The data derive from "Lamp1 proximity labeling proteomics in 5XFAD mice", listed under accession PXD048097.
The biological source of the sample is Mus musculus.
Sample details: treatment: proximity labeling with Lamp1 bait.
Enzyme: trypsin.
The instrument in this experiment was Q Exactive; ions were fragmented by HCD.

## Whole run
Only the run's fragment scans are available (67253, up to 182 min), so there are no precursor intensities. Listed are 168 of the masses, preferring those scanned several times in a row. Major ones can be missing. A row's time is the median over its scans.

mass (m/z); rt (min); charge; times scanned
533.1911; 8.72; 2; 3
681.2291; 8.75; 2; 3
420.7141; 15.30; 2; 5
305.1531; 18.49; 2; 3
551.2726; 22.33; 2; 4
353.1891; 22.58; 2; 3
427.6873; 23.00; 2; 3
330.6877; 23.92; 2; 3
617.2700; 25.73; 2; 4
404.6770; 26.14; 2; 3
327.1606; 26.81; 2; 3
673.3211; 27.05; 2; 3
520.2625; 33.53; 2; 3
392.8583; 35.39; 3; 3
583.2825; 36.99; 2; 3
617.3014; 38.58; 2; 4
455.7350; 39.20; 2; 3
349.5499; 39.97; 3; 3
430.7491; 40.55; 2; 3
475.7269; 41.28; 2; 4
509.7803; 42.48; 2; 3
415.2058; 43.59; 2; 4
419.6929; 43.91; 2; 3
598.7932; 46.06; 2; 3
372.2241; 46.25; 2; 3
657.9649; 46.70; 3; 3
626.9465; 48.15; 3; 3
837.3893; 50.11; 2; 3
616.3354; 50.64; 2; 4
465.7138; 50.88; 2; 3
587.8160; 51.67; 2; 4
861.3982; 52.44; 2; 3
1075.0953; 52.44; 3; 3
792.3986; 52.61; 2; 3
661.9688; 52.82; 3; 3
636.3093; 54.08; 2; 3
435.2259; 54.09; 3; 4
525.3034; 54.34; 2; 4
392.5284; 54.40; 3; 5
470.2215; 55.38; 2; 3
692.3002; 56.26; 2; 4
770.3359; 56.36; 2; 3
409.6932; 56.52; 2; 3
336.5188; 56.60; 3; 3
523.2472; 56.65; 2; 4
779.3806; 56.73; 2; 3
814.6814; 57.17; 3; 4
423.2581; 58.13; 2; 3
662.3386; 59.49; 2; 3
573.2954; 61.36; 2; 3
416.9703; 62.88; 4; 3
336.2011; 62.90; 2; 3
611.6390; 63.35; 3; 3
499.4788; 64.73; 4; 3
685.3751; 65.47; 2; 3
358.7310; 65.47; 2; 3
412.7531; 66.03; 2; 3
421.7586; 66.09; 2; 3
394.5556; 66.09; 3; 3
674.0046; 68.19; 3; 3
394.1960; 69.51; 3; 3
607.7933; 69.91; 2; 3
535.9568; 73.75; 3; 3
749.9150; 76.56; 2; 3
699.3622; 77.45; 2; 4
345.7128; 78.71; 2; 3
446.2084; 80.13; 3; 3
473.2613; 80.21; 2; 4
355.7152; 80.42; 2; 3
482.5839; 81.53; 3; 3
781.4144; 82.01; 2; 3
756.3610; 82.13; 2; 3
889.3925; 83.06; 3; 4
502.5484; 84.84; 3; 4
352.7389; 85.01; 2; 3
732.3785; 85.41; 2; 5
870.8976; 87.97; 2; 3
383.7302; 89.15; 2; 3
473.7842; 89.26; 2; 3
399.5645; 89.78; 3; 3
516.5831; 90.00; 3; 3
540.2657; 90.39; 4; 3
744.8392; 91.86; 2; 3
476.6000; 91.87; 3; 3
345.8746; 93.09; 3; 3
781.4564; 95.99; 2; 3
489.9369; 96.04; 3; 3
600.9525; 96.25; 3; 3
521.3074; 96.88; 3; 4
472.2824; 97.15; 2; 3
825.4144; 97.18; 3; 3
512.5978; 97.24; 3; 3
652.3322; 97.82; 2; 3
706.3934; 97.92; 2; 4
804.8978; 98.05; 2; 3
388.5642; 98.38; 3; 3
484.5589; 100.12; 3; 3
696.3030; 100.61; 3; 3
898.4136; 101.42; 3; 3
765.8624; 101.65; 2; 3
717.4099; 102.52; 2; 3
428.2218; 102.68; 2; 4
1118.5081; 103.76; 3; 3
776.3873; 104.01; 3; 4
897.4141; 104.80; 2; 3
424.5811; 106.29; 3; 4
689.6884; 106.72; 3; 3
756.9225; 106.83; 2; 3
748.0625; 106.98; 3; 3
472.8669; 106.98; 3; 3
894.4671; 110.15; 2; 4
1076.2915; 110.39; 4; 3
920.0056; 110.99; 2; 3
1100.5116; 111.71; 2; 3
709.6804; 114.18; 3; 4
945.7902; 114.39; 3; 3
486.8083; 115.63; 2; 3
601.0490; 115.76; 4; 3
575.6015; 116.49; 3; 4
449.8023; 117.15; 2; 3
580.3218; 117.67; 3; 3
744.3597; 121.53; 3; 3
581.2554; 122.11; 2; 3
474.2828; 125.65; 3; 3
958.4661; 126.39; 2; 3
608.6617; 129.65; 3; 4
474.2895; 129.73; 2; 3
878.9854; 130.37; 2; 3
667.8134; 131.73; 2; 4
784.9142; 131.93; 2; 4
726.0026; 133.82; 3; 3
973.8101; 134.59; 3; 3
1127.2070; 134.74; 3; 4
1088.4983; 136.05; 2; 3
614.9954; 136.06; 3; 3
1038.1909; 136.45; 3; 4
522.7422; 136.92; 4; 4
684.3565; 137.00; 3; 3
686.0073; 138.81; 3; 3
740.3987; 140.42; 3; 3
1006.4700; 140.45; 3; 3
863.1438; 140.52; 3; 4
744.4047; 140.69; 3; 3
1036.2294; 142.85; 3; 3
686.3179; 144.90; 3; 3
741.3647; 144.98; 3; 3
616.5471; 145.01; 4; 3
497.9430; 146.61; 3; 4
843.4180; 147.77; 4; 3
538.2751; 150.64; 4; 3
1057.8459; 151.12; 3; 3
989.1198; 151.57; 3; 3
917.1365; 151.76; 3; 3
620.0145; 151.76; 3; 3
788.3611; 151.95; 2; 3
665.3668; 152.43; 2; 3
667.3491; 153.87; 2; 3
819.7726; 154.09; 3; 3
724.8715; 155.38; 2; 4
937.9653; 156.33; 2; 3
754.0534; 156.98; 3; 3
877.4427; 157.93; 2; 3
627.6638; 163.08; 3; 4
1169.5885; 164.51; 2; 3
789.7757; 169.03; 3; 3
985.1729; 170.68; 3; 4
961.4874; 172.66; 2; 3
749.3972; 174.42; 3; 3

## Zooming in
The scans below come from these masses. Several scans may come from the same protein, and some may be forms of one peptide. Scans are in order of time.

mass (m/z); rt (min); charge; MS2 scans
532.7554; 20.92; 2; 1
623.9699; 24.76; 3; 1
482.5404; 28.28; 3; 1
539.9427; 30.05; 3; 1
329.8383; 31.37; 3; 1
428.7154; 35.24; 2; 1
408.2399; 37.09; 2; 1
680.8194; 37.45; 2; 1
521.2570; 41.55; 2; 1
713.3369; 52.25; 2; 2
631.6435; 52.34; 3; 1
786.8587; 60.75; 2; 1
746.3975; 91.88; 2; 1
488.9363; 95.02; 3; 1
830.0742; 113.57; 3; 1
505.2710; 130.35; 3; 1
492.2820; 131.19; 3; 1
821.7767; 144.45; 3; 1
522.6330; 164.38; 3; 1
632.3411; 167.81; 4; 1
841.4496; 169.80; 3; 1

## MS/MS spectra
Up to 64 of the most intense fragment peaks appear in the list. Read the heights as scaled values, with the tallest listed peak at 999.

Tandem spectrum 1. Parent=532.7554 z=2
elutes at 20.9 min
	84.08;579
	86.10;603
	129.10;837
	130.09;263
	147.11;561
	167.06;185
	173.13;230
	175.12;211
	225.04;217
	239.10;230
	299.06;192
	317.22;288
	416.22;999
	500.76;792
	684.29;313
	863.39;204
Top hit: no reliable match

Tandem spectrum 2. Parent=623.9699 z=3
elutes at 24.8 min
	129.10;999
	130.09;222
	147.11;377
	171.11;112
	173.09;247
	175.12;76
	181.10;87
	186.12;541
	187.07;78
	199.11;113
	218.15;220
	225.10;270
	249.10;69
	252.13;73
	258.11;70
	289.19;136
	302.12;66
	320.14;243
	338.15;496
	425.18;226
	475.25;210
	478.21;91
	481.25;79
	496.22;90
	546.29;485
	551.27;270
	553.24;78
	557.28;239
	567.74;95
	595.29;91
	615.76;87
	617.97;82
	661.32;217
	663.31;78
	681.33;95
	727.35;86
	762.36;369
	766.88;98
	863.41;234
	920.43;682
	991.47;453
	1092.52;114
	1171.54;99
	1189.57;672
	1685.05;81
Top hit: AEHSAGKPTAGTTDAGEAAK - 99%
From: MAP7 domain-containing protein 2 (Map7d2, A2AG50)
Peaks accounted for: 147.11: y1 +K, 218.15: y2 +A, 289.19: y3 +A, 475.25: y5 +GE, 546.29: y6 +A, 661.32: y7 +D, 762.36: y8 +T, 863.41: y9 +T, 920.43: y10 +G, 991.47: y11 +A, 1092.52: y12 +T, 1189.57: y13 +P, 595.29: y13 2+, 766.88: y17 2+, 557.28: y18 3+ +H, 338.15: b3 +AEH, 425.18: b4 +S, 496.22: b5 +A, 553.24: b6 +G, 681.33: b7 +K, 129.10: y1-H2O, 130.09: y1-NH3, 1171.54: y13-H2O, 320.14: b3-H2O, 478.21: b5-H2O, 173.09: a2, 617.97: precursor-H2O 3+, 171.11: internal-PT-CO, 181.10: internal-PT-H2O, 186.12: internal-GK, 187.07: internal-DA, 199.11: internal-PT, 225.10: internal-HS, 258.11: internal-AGE

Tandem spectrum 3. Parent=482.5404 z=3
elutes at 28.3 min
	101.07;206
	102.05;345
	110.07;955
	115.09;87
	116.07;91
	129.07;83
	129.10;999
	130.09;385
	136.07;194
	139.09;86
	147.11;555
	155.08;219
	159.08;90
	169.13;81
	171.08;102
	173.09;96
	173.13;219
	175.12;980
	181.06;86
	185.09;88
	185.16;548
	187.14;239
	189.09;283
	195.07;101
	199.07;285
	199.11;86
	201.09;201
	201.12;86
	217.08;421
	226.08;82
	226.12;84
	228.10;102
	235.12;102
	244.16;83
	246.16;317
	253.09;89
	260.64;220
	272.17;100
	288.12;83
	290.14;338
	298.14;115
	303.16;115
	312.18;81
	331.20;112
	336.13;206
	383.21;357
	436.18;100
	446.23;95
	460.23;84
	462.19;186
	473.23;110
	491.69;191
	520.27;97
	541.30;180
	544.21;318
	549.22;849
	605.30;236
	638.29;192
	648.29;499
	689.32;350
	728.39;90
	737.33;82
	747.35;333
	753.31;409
Top hit: GSTISEAEC(+47.98)HHAR - 90%
From: PHD finger protein 24 (Phf24, Q80TL4)
Peaks accounted for: 175.12: y1 +R, 246.16: y2 +A, 383.21: y3 +H, 520.27: y4 +H, 260.64: y4 2+, 336.13: y5 2+ +C(+47.98), 436.18: y7 2+ +AE, 544.21: y9 2+ +SE, 446.23: b5, 491.69: y8-H2O 2+, 228.10: b3-H2O, 288.12: internal-SEA, 102.05: immonium E, 110.07: immonium H

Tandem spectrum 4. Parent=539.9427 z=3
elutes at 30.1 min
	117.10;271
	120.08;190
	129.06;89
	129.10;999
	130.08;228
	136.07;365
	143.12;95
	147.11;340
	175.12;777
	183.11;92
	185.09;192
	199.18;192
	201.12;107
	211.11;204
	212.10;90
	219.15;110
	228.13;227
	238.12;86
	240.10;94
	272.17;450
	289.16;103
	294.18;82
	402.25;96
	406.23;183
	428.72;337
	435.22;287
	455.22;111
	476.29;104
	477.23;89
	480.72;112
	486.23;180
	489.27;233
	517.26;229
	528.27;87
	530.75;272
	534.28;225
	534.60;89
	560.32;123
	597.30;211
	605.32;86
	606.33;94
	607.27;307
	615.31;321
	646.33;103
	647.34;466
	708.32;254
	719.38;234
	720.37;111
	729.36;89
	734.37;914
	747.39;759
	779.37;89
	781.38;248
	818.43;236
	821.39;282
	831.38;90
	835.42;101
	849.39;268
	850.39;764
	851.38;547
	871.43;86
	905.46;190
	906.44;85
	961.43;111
Top hit: YTRPQTHSSASGGIR - 99%
From: Calmodulin-regulated spectrin-associated protein 2 (Camsap2, Q8C1B1)
Peaks accounted for: 175.12: y1 +R, 402.25: y4 +GGI, 489.27: y5 +S, 647.34: y7 +SA, 734.37: y8 +S, 871.43: y9 +H, 646.33: b5, 486.23: b8 2+ +THS, 729.36: b6-H2O, 477.23: b8-H2O 2+, 228.13: internal-GGI, 136.07: immonium Y

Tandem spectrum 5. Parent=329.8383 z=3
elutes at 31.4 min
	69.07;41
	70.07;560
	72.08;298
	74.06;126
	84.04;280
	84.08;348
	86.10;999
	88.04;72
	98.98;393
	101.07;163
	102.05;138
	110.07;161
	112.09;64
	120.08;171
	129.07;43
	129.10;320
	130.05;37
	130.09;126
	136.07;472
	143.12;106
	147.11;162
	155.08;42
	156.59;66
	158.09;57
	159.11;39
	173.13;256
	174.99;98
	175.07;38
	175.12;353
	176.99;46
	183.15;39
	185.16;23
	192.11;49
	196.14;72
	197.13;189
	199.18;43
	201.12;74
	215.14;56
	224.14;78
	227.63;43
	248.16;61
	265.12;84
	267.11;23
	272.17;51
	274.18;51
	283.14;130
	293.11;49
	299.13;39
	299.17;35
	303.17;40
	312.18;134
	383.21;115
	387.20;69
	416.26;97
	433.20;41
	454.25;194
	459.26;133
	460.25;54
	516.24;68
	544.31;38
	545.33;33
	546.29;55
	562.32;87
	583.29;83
Top hit: QLYEAAHR - 99%
From: Malonyl-CoA-acyl carrier protein transacylase, mitochondrial (Mcat, Q8R3F5)
Peaks accounted for: 175.12: y1 +R, 312.18: y2 +H, 156.59: y2 2+, 383.21: y3 +A, 192.11: y3 2+, 454.25: y4 +A, 227.63: y4 2+, 583.29: y5 +E, 158.09: y1-NH3, 283.14: y5-H2O 2+, 224.14: b2-H2O, 387.20: b3-H2O, 516.24: b4-H2O, 101.07: a1, 84.04: immonium E-H2O, 86.10: immonium L/I, 102.05: immonium E, 110.07: immonium H, 112.09: immonium R-NH3, 136.07: immonium Y

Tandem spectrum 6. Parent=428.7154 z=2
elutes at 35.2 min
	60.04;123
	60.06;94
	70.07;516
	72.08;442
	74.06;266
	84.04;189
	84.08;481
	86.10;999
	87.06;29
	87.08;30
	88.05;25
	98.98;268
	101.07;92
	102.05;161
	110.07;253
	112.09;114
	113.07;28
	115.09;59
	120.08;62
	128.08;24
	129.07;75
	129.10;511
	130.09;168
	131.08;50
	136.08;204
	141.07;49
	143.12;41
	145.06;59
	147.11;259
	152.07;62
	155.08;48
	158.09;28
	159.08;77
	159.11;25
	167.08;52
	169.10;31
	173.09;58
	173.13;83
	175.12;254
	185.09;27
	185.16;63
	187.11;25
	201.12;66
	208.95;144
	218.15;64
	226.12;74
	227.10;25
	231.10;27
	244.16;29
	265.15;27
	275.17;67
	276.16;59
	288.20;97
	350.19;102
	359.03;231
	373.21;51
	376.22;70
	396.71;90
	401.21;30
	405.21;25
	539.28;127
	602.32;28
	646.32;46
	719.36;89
Top hit: M(+15.99)GIYTGAK - 99%
From: ATP-dependent 6-phosphofructokinase, platelet type (Pfkp, Q9WUA3)
Peaks accounted for: 147.11: y1 +K, 218.15: y2 +A, 275.17: y3 +G, 376.22: y4 +T, 539.28: y5 +Y, 129.10: y1-H2O, 130.09: y1-NH3, 201.12: y2-NH3, 141.07: b2-CH4SO, 646.32: b7-CH4SO, 396.71: precursor-CH4SO 2+, 74.06: immonium T, 84.08: immonium K-NH3, 86.10: immonium L/I, 136.08: immonium Y

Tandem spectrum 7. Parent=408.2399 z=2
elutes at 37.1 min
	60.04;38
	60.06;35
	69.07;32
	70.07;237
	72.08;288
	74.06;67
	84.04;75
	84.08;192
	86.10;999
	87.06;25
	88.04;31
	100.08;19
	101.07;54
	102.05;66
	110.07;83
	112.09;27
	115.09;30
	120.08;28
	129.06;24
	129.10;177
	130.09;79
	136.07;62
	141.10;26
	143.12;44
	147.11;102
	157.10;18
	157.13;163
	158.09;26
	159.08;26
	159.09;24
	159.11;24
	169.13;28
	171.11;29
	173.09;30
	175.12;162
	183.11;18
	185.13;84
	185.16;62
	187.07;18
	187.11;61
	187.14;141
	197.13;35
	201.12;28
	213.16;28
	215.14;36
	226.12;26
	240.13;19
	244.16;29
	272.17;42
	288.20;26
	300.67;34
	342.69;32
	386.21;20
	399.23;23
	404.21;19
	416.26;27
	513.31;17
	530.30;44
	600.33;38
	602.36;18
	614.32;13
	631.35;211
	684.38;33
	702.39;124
Top hit: IATNQLR - 99%
From: Ras-specific guanine nucleotide-releasing factor 2 (Rasgrf2, P70392)
Peaks accounted for: 175.12: y1 +R, 288.20: y2 +L, 416.26: y3 +Q, 530.30: y4 +N, 631.35: y5 +T, 702.39: y6 +A, 185.13: b2 +IA, 158.09: y1-NH3, 614.32: y5-NH3, 684.38: y6-H2O, 342.69: y6-H2O 2+, 157.13: a2, 399.23: precursor-H2O 2+, 173.09: internal-AT, 74.06: immonium T, 84.04: immonium Q-NH3, 86.10: immonium L/I, 87.06: immonium N, 101.07: immonium Q, 112.09: immonium R-NH3

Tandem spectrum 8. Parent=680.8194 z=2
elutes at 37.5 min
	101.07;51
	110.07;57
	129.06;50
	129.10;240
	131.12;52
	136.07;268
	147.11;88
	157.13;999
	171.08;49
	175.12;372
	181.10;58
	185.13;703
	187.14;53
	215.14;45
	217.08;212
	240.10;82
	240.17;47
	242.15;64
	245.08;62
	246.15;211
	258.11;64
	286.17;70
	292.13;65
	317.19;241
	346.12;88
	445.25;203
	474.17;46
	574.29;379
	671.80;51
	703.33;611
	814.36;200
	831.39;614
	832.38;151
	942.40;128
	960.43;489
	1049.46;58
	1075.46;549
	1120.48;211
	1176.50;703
Top hit: ALTDEQEEQAAR - 99%
From: PHD finger protein 24 (Phf24, Q80TL4)
Peaks accounted for: 175.12: y1 +R, 246.15: y2 +A, 317.19: y3 +A, 445.25: y4 +Q, 574.29: y5 +E, 703.33: y6 +E, 831.39: y7 +Q, 960.43: y8 +E, 1075.46: y9 +D, 1176.50: y10 +T, 185.13: b2 +AL, 286.17: b3 +T, 814.36: y7-NH3, 157.13: a2, 671.80: precursor-H2O 2+, 187.14: internal-LT-CO, 215.14: internal-LT, 217.08: internal-TD, 240.10: internal-EQ-H2O, 245.08: internal-DE, 258.11: internal-EQ, 346.12: internal-TDE, 101.07: immonium Q

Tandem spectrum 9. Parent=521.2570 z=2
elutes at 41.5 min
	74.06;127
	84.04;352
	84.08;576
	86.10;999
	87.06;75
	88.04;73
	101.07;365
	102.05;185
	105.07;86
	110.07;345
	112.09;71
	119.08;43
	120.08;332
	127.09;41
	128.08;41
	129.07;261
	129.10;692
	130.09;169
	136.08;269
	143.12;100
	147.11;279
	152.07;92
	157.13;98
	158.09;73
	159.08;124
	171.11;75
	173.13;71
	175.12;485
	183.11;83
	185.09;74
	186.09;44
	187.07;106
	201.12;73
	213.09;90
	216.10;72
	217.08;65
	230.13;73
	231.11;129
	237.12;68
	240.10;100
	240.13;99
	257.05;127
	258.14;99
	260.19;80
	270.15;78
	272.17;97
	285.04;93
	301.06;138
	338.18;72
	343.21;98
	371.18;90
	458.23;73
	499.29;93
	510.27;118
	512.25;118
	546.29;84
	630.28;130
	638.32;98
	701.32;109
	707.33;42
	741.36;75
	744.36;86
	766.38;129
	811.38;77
Top hit: QFQQTAYR - 90%
From: Ras-specific guanine nucleotide-releasing factor 2 (Rasgrf2, P70392)
Peaks accounted for: 175.12: y1 +R, 338.18: y2 +Y, 510.27: y4 +TA, 638.32: y5 +Q, 766.38: y6 +Q, 158.09: y1-NH3, 101.07: a1, 512.25: precursor-H2O 2+, 74.06: immonium T, 84.04: immonium Q-NH3, 112.09: immonium R-NH3, 120.08: immonium F, 136.08: immonium Y

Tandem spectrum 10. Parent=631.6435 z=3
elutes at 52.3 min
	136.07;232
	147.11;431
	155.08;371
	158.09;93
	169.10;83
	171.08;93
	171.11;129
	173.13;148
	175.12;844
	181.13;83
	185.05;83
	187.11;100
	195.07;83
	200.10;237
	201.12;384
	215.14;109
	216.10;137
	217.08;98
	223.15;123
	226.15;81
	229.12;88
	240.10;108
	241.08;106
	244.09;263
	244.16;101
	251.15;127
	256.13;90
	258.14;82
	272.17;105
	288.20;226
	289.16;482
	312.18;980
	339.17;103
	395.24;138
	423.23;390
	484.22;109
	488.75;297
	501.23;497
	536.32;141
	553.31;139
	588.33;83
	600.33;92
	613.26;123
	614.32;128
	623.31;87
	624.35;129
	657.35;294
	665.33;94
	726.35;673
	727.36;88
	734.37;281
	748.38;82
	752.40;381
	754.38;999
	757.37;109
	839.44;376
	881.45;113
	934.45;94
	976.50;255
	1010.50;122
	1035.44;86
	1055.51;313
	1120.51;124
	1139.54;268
Top hit: ARPEVAQEEEPGVPDNR - 99%
From: Serine/threonine-protein kinase LMTK3 (Lmtk3, Q5XJV6)
Peaks accounted for: 175.12: y1 +R, 289.16: y2 +N, 501.23: y4 +PD, 754.38: y7 +PGV, 553.31: b5, 624.35: b6 +A, 752.40: b7 +Q, 881.45: b8 +E, 1010.50: b9 +E, 1139.54: b10 +E, 158.09: y1-NH3, 484.22: y4-NH3
Likely also present: VSVHIIEGDHR (2+), giving 187.11: b2, 312.18: y2, 423.23: b4, 536.32: b5, 613.26: y5, 726.35: y6

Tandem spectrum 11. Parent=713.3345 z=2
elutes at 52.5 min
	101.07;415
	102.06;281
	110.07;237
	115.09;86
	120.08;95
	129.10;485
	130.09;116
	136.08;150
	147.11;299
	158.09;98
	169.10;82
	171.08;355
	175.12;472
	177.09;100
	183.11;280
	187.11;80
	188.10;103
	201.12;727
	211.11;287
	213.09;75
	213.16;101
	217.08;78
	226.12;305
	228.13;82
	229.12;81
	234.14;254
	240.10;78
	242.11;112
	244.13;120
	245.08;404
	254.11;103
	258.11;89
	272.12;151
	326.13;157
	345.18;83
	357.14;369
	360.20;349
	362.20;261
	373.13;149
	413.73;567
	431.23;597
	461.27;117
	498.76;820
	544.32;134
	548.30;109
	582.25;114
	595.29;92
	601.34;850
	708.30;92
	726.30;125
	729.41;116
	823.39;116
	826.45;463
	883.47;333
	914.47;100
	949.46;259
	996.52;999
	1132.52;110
Top hit: none found

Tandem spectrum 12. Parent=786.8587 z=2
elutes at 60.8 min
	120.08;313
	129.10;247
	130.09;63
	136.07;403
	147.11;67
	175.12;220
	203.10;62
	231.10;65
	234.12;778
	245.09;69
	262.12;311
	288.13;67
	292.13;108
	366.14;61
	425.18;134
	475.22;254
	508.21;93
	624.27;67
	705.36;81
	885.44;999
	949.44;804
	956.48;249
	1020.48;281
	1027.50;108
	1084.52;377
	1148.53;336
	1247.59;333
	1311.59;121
Top hit: NFYGAAPM(+15.99)TAETQR - 90%
From: Long-chain-fatty-acid--CoA ligase ACSBG1 (Acsbg1, Q99PU5)
Peaks accounted for: 175.12: y1 +R, 705.36: y6, 949.44: y8 +PM(+15.99), 475.22: y8 2+, 1020.48: y9 +A, 1148.53: y11 +GA, 1311.59: y12 +Y, 262.12: b2 +NF, 425.18: b3 +Y, 624.27: b6 +GAA, 885.44: y8-CH4SO, 956.48: y9-CH4SO, 1247.59: y12-CH4SO, 245.09: b2-NH3, 234.12: a2, 203.10: internal-ET-CO, 231.10: internal-ET, 292.13: internal-YGA, 120.08: immonium F, 136.07: immonium Y

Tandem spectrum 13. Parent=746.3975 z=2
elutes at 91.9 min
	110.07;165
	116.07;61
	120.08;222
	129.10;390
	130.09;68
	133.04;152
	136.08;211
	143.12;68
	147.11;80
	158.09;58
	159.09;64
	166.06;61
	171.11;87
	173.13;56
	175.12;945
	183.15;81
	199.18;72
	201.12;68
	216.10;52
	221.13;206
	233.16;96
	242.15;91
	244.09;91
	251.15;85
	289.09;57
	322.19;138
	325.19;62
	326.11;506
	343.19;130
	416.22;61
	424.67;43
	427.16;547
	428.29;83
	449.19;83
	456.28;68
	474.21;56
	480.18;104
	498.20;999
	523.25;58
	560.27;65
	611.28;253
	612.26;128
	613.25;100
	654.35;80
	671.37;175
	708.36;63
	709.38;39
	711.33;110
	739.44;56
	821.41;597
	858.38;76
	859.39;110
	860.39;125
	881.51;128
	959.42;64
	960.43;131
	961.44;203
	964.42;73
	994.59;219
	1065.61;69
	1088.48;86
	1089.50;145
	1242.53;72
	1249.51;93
Top hit: KVDLSQPLIATC(+47.98)R - 90%
From: Thiosulfate sulfurtransferase (Tst, P52196)
Peaks accounted for: 175.12: y1 +R, 326.11: y2 +C(+47.98), 427.16: y3 +T, 498.20: y4 +A, 611.28: y5 +I, 821.41: y7 +PL, 343.19: b3 +KVD, 456.28: b4 +L, 671.37: b6 +SQ, 881.51: b8 +PL, 994.59: b9 +I, 158.09: y1-NH3, 480.18: y4-H2O, 325.19: b3-H2O, 654.35: b6-NH3, 428.29: a4, 173.13: internal-LS-CO, 201.12: internal-LS, 216.10: internal-SQ

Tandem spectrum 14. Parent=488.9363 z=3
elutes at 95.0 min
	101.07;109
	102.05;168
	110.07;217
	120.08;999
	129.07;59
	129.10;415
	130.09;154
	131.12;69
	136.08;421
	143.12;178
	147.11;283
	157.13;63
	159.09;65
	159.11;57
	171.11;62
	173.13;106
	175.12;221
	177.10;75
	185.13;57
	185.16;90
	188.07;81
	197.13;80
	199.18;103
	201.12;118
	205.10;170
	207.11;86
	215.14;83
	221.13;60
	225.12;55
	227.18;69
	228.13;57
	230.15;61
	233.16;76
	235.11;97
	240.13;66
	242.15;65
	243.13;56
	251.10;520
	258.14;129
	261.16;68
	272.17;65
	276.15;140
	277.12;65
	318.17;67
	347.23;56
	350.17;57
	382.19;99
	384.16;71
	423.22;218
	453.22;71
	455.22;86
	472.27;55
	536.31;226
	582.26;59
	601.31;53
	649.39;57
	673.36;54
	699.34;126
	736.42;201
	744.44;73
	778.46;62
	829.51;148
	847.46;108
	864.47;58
Top hit: TKELEQSLLFEK - 99%
From: CAP-GLY domain containing linker protein 1 (Clip1, F8WIA1)
Peaks accounted for: 147.11: y1 +K, 276.15: y2 +E, 423.22: y3 +F, 536.31: y4 +L, 649.39: y5 +L, 736.42: y6 +S, 864.47: y7 +Q, 230.15: b2 +TK, 472.27: b4 +EL, 601.31: b5 +E, 129.10: y1-H2O, 130.09: y1-NH3, 258.14: y2-H2O, 847.46: y7-NH3, 101.07: immonium Q, 102.05: immonium E, 120.08: immonium F

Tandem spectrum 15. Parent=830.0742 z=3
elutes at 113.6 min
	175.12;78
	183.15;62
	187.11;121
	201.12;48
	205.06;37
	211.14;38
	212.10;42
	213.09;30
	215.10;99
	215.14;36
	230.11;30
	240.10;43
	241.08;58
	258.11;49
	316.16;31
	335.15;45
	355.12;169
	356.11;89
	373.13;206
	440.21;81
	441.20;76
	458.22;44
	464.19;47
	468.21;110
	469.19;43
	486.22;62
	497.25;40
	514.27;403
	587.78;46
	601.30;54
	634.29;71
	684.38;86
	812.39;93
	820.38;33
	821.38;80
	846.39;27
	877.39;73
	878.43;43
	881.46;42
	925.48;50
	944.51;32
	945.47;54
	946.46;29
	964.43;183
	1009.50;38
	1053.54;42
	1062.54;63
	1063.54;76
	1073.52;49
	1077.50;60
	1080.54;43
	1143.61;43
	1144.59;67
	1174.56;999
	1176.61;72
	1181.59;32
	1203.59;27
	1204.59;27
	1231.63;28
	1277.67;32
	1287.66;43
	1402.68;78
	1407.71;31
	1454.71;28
Top hit: FPAVGEPNIQQYAQNM(+15.99)GLPQNR - 99%
From: UDP-N-acetylglucosamine--peptide N-acetylglucosaminyltransferase 110 kDa subunit (Ogt, Q8CGY8)
Peaks accounted for: 175.12: y1 +R, 514.27: y4 +PQN, 684.38: y6 +GL, 1073.52: y9 +QNM(+15.99), 316.16: b3 +FPA, 601.30: b6 +VGE, 812.39: b8 +PN, 925.48: b9 +I, 1053.54: b10 +Q, 1181.59: b11 +Q, 497.25: y4-NH3, 881.46: y8-CH4SO
Likely also present: QEDIPISGWAVEC(+57.02)R (2+), giving 258.11: b2, 335.15: y2, 373.13: b3, 464.19: y3, 486.22: b4, 634.29: y5, 820.38: y6, 964.43: y8, 1174.56: y10, 1287.66: y11, 1402.68: y12

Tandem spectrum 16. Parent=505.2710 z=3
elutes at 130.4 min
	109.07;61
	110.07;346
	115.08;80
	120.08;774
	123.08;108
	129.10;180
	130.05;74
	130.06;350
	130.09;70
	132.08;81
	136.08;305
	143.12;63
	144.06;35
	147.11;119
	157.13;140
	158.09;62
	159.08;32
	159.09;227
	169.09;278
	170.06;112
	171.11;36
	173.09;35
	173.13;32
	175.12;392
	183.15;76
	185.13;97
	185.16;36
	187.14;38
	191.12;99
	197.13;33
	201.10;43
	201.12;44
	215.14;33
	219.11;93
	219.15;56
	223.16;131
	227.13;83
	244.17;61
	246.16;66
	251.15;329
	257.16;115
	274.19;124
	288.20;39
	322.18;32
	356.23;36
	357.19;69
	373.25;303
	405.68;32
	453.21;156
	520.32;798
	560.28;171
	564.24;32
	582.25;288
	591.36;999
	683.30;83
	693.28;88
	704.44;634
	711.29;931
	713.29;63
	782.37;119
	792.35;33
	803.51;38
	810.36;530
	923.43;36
Top hit: HLSDEEVLAFVVR - 99%
From: Serine/threonine-protein kinase LMTK3 (Lmtk3, Q5XJV6)
Peaks accounted for: 175.12: y1 +R, 274.19: y2 +V, 373.25: y3 +V, 520.32: y4 +F, 591.36: y5 +A, 704.44: y6 +L, 803.51: y7 +V, 251.15: b2 +HL, 453.21: b4 +SD, 582.25: b5 +E, 711.29: b6 +E, 810.36: b7 +V, 405.68: b7 2+, 158.09: y1-NH3, 257.16: y2-NH3, 356.23: y3-NH3, 564.24: b5-H2O, 693.28: b6-H2O, 792.35: b7-H2O, 223.16: a2, 683.30: a6, 782.37: a7, 157.13: internal-LA-CO, 173.13: internal-LS-CO, 185.13: internal-LA, 191.12: internal-AF-CO, 201.12: internal-LS, 219.11: internal-AF, 110.07: immonium H, 120.08: immonium F

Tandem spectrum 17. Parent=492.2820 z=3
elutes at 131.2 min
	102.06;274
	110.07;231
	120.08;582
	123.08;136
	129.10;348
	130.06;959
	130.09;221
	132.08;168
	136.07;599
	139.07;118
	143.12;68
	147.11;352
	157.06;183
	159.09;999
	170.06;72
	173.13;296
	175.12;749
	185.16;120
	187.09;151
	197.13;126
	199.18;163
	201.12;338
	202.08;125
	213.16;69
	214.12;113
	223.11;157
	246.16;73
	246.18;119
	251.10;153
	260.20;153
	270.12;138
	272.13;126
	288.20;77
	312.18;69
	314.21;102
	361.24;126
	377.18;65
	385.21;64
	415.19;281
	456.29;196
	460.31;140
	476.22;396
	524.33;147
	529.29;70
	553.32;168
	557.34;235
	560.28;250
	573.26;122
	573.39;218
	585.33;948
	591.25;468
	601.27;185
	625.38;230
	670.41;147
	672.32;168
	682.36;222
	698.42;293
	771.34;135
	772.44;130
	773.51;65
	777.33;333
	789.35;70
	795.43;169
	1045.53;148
Top hit: REEWTSLLVTIK - 99%
From: GATOR1 complex protein DEPDC5 (Depdc5, P61460)
Peaks accounted for: 147.11: y1 +K, 260.20: y2 +I, 361.24: y3 +T, 460.31: y4 +V, 573.39: y5 +L, 773.51: y7 +SL, 415.19: b3 +REE, 601.27: b4 +W, 789.35: b6 +TS, 129.10: y1-H2O, 130.09: y1-NH3, 771.34: b6-H2O, 102.06: immonium E, 159.09: immonium W

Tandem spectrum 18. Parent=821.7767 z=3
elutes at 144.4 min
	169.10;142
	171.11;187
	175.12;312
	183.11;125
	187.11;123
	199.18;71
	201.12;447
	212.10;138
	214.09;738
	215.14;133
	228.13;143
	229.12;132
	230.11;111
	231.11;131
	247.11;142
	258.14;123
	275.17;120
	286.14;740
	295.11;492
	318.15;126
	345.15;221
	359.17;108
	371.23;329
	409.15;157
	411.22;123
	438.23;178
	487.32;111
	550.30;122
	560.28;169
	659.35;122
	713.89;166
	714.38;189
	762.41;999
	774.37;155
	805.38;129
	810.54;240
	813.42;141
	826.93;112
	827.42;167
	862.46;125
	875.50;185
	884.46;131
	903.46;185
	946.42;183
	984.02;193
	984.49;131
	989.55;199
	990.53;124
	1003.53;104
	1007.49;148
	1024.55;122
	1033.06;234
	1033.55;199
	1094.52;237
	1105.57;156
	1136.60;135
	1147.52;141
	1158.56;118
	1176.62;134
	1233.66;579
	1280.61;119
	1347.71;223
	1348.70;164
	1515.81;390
Top hit: LGDIVEIAHPNDEYSPLLLQVK - 85% or LGDIVEIAHPNDEYSPLLLVQK - 5%
The peaks leave doubt about the order of one residue pair.
From: GATOR1 complex protein DEPDC5 (Depdc5, P61460)
Peaks accounted for (top candidate): 487.32: y4, 810.54: y7 +PLL, 1515.81: y13, 826.93: y14 2+ +H, 171.11: b2 +LG, 286.14: b3 +D, 1024.55: y18-NH3 2+, 258.14: a3
Likely also present: FM(+15.99)NPFNLPNLYQK (2+), giving 275.17: y2, 295.11: b2, 409.15: b3, 438.23: y3, 762.41: y6, 875.50: y7, 1136.60: y9, 1233.66: y10

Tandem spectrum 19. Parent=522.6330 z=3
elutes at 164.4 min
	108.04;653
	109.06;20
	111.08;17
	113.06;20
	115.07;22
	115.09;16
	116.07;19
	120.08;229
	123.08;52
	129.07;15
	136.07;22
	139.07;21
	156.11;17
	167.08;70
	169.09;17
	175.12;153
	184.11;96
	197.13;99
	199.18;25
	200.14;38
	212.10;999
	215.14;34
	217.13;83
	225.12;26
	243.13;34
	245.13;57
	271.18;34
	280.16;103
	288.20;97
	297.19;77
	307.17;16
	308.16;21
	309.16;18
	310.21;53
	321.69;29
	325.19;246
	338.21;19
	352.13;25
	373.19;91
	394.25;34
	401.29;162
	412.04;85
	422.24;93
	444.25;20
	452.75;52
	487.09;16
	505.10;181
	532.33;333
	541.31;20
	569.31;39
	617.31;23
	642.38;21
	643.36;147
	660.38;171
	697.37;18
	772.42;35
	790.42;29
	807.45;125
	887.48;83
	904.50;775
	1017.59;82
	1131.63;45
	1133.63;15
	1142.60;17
Top hit: not identified

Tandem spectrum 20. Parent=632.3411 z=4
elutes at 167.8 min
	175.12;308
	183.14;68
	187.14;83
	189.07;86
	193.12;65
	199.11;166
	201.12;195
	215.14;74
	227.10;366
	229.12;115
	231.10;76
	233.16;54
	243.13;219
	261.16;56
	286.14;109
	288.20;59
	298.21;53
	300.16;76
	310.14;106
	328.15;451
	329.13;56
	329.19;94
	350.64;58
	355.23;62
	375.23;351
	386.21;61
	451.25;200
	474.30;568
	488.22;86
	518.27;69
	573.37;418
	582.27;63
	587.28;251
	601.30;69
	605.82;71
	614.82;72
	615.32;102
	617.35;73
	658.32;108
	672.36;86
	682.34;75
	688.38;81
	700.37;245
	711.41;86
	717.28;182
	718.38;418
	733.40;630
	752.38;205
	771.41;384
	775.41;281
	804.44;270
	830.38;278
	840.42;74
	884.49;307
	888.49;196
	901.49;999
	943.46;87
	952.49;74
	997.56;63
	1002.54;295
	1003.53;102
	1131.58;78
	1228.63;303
Top hit: MGVEAVIALLEATPETPAC(+57.02)VVSLR - 99%
From: ATP-dependent 6-phosphofructokinase, platelet type (Pfkp, Q9WUA3)
Peaks accounted for: 175.12: y1 +R, 288.20: y2 +L, 375.23: y3 +S, 474.30: y4 +V, 573.37: y5 +V, 733.40: y6 +C(+57.02), 804.44: y7 +A, 901.49: y8 +P, 451.25: y8 2+, 1002.54: y9 +T, 1131.58: y10 +E, 1228.63: y11 +P, 614.82: y11 2+, 189.07: b2 +MG, 488.22: b5 +VEA, 587.28: b6 +V, 700.37: b7 +I, 771.41: b8 +A, 884.49: b9 +L, 997.56: b10 +L, 605.82: y11-H2O 2+, 199.11: internal-TP, 201.12: internal-SL, 215.14: internal-LE-CO, 227.10: internal-PE, 229.12: internal-VE, 231.10: internal-ET, 243.13: internal-LE, 286.14: internal-GVE, 298.21: internal-IAL, 300.16: internal-VEA, 310.14: internal-TPE-H2O, 328.15: internal-TPE, 329.13: internal-PAC(+57.02), 355.23: internal-AVIA, 615.32: y11 2+ iso1

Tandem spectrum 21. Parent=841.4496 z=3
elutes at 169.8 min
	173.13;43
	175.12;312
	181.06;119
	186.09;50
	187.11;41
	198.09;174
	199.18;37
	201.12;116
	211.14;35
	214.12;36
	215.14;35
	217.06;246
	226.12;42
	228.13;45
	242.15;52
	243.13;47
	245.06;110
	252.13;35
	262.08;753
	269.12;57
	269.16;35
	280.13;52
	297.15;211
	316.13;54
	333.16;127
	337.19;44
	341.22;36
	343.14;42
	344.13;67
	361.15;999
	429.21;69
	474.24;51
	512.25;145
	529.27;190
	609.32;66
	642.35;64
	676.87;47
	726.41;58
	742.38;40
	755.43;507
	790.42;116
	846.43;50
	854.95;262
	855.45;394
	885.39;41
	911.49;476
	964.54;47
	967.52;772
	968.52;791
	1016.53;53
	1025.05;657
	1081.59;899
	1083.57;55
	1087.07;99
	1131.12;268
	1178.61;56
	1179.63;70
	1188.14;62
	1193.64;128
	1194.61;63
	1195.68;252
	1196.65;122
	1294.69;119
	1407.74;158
Top hit: M(+15.99)NVLNLLEEVLRDPDLLPQER - 99%
From: Ras-specific guanine nucleotide-releasing factor 2 (Rasgrf2, P70392)
Peaks accounted for: 175.12: y1 +R, 529.27: y4 +PQE, 642.35: y5 +L, 755.43: y6 +L, 967.52: y8 +PD, 790.42: y13 2+, 854.95: y14 2+ +E, 911.49: y15 2+ +L, 1025.05: y17 2+ +NL, 1081.59: y18 2+ +L, 1131.12: y19 2+ +V, 1188.14: y20 2+ +N, 262.08: b2 +M(+15.99)N, 361.15: b3 +V, 474.24: b4 +L, 512.25: y4-NH3, 846.43: y14-NH3 2+, 1016.53: y17-NH3 2+, 1179.63: y20-NH3 2+, 198.09: b2-CH4SO, 245.06: b2-NH3, 297.15: b3-CH4SO, 343.14: b3-H2O, 344.13: b3-NH3, 333.16: a3, 211.14: internal-LP, 214.12: internal-NV, 215.14: internal-LE-CO, 226.12: internal-PQ, 228.13: internal-LN, 243.13: internal-LE, 341.22: internal-LNL, 855.45: y14 2+ iso1, 968.52: y8 iso1

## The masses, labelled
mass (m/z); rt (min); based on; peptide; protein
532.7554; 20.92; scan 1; not assigned; -
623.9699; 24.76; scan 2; AEHSAGKPTAGTTDAGEAAK; Map7d2
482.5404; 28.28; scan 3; GSTISEAEC(+47.98)HHAR; Phf24
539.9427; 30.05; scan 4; YTRPQTHSSASGGIR; Camsap2
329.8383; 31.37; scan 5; QLYEAAHR; Mcat
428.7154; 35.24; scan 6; M(+15.99)GIYTGAK; Pfkp
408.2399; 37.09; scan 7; IATNQLR; Rasgrf2
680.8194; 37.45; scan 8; ALTDEQEEQAAR; Phf24
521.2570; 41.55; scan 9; QFQQTAYR; Rasgrf2
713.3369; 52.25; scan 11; not assigned; -
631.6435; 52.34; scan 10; ARPEVAQEEEPGVPDNR; Lmtk3
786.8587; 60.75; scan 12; NFYGAAPM(+15.99)TAETQR; Acsbg1
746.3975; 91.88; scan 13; KVDLSQPLIATC(+47.98)R; Tst
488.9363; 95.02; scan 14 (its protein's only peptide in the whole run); TKELEQSLLFEK; Clip1 (rests on one peptide)
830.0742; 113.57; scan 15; FPAVGEPNIQQYAQNM(+15.99)GLPQNR; Ogt
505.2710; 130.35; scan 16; HLSDEEVLAFVVR; Lmtk3
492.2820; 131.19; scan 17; REEWTSLLVTIK; Depdc5
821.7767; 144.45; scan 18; LGDIVEIAHPNDEYSPLLLQVK; Depdc5
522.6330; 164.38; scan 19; not assigned; -
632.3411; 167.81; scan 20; MGVEAVIALLEATPETPAC(+57.02)VVSLR; Pfkp
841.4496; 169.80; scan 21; M(+15.99)NVLNLLEEVLRDPDLLPQER; Rasgrf2

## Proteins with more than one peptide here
- Scans 3 and 8: 2 peptides of PHD finger protein 24 (Phf24, Q80TL4). These scans cover residues 239-250 and 308-320 of its 400 residues.
- Scans 6 and 20: 2 peptides of ATP-dependent 6-phosphofructokinase, platelet type (Pfkp, Q9WUA3). These scans cover residues 48-55 and 324-347 of its 784 residues.
- Scans 7, 9 and 21: 3 peptides of Ras-specific guanine nucleotide-releasing factor 2 (Rasgrf2, P70392). These scans cover residues 159-165, 893-913 and 1146-1153 of its 1189 residues.
- Scans 10 and 16: 2 peptides of Serine/threonine-protein kinase LMTK3 (Lmtk3, Q5XJV6). These scans cover residues 353-365 and 1139-1155 of its 1424 residues.
- Scans 17 and 18: 2 peptides of GATOR1 complex protein DEPDC5 (Depdc5, P61460). These scans cover residues 35-56 and 264-275 of its 1591 residues.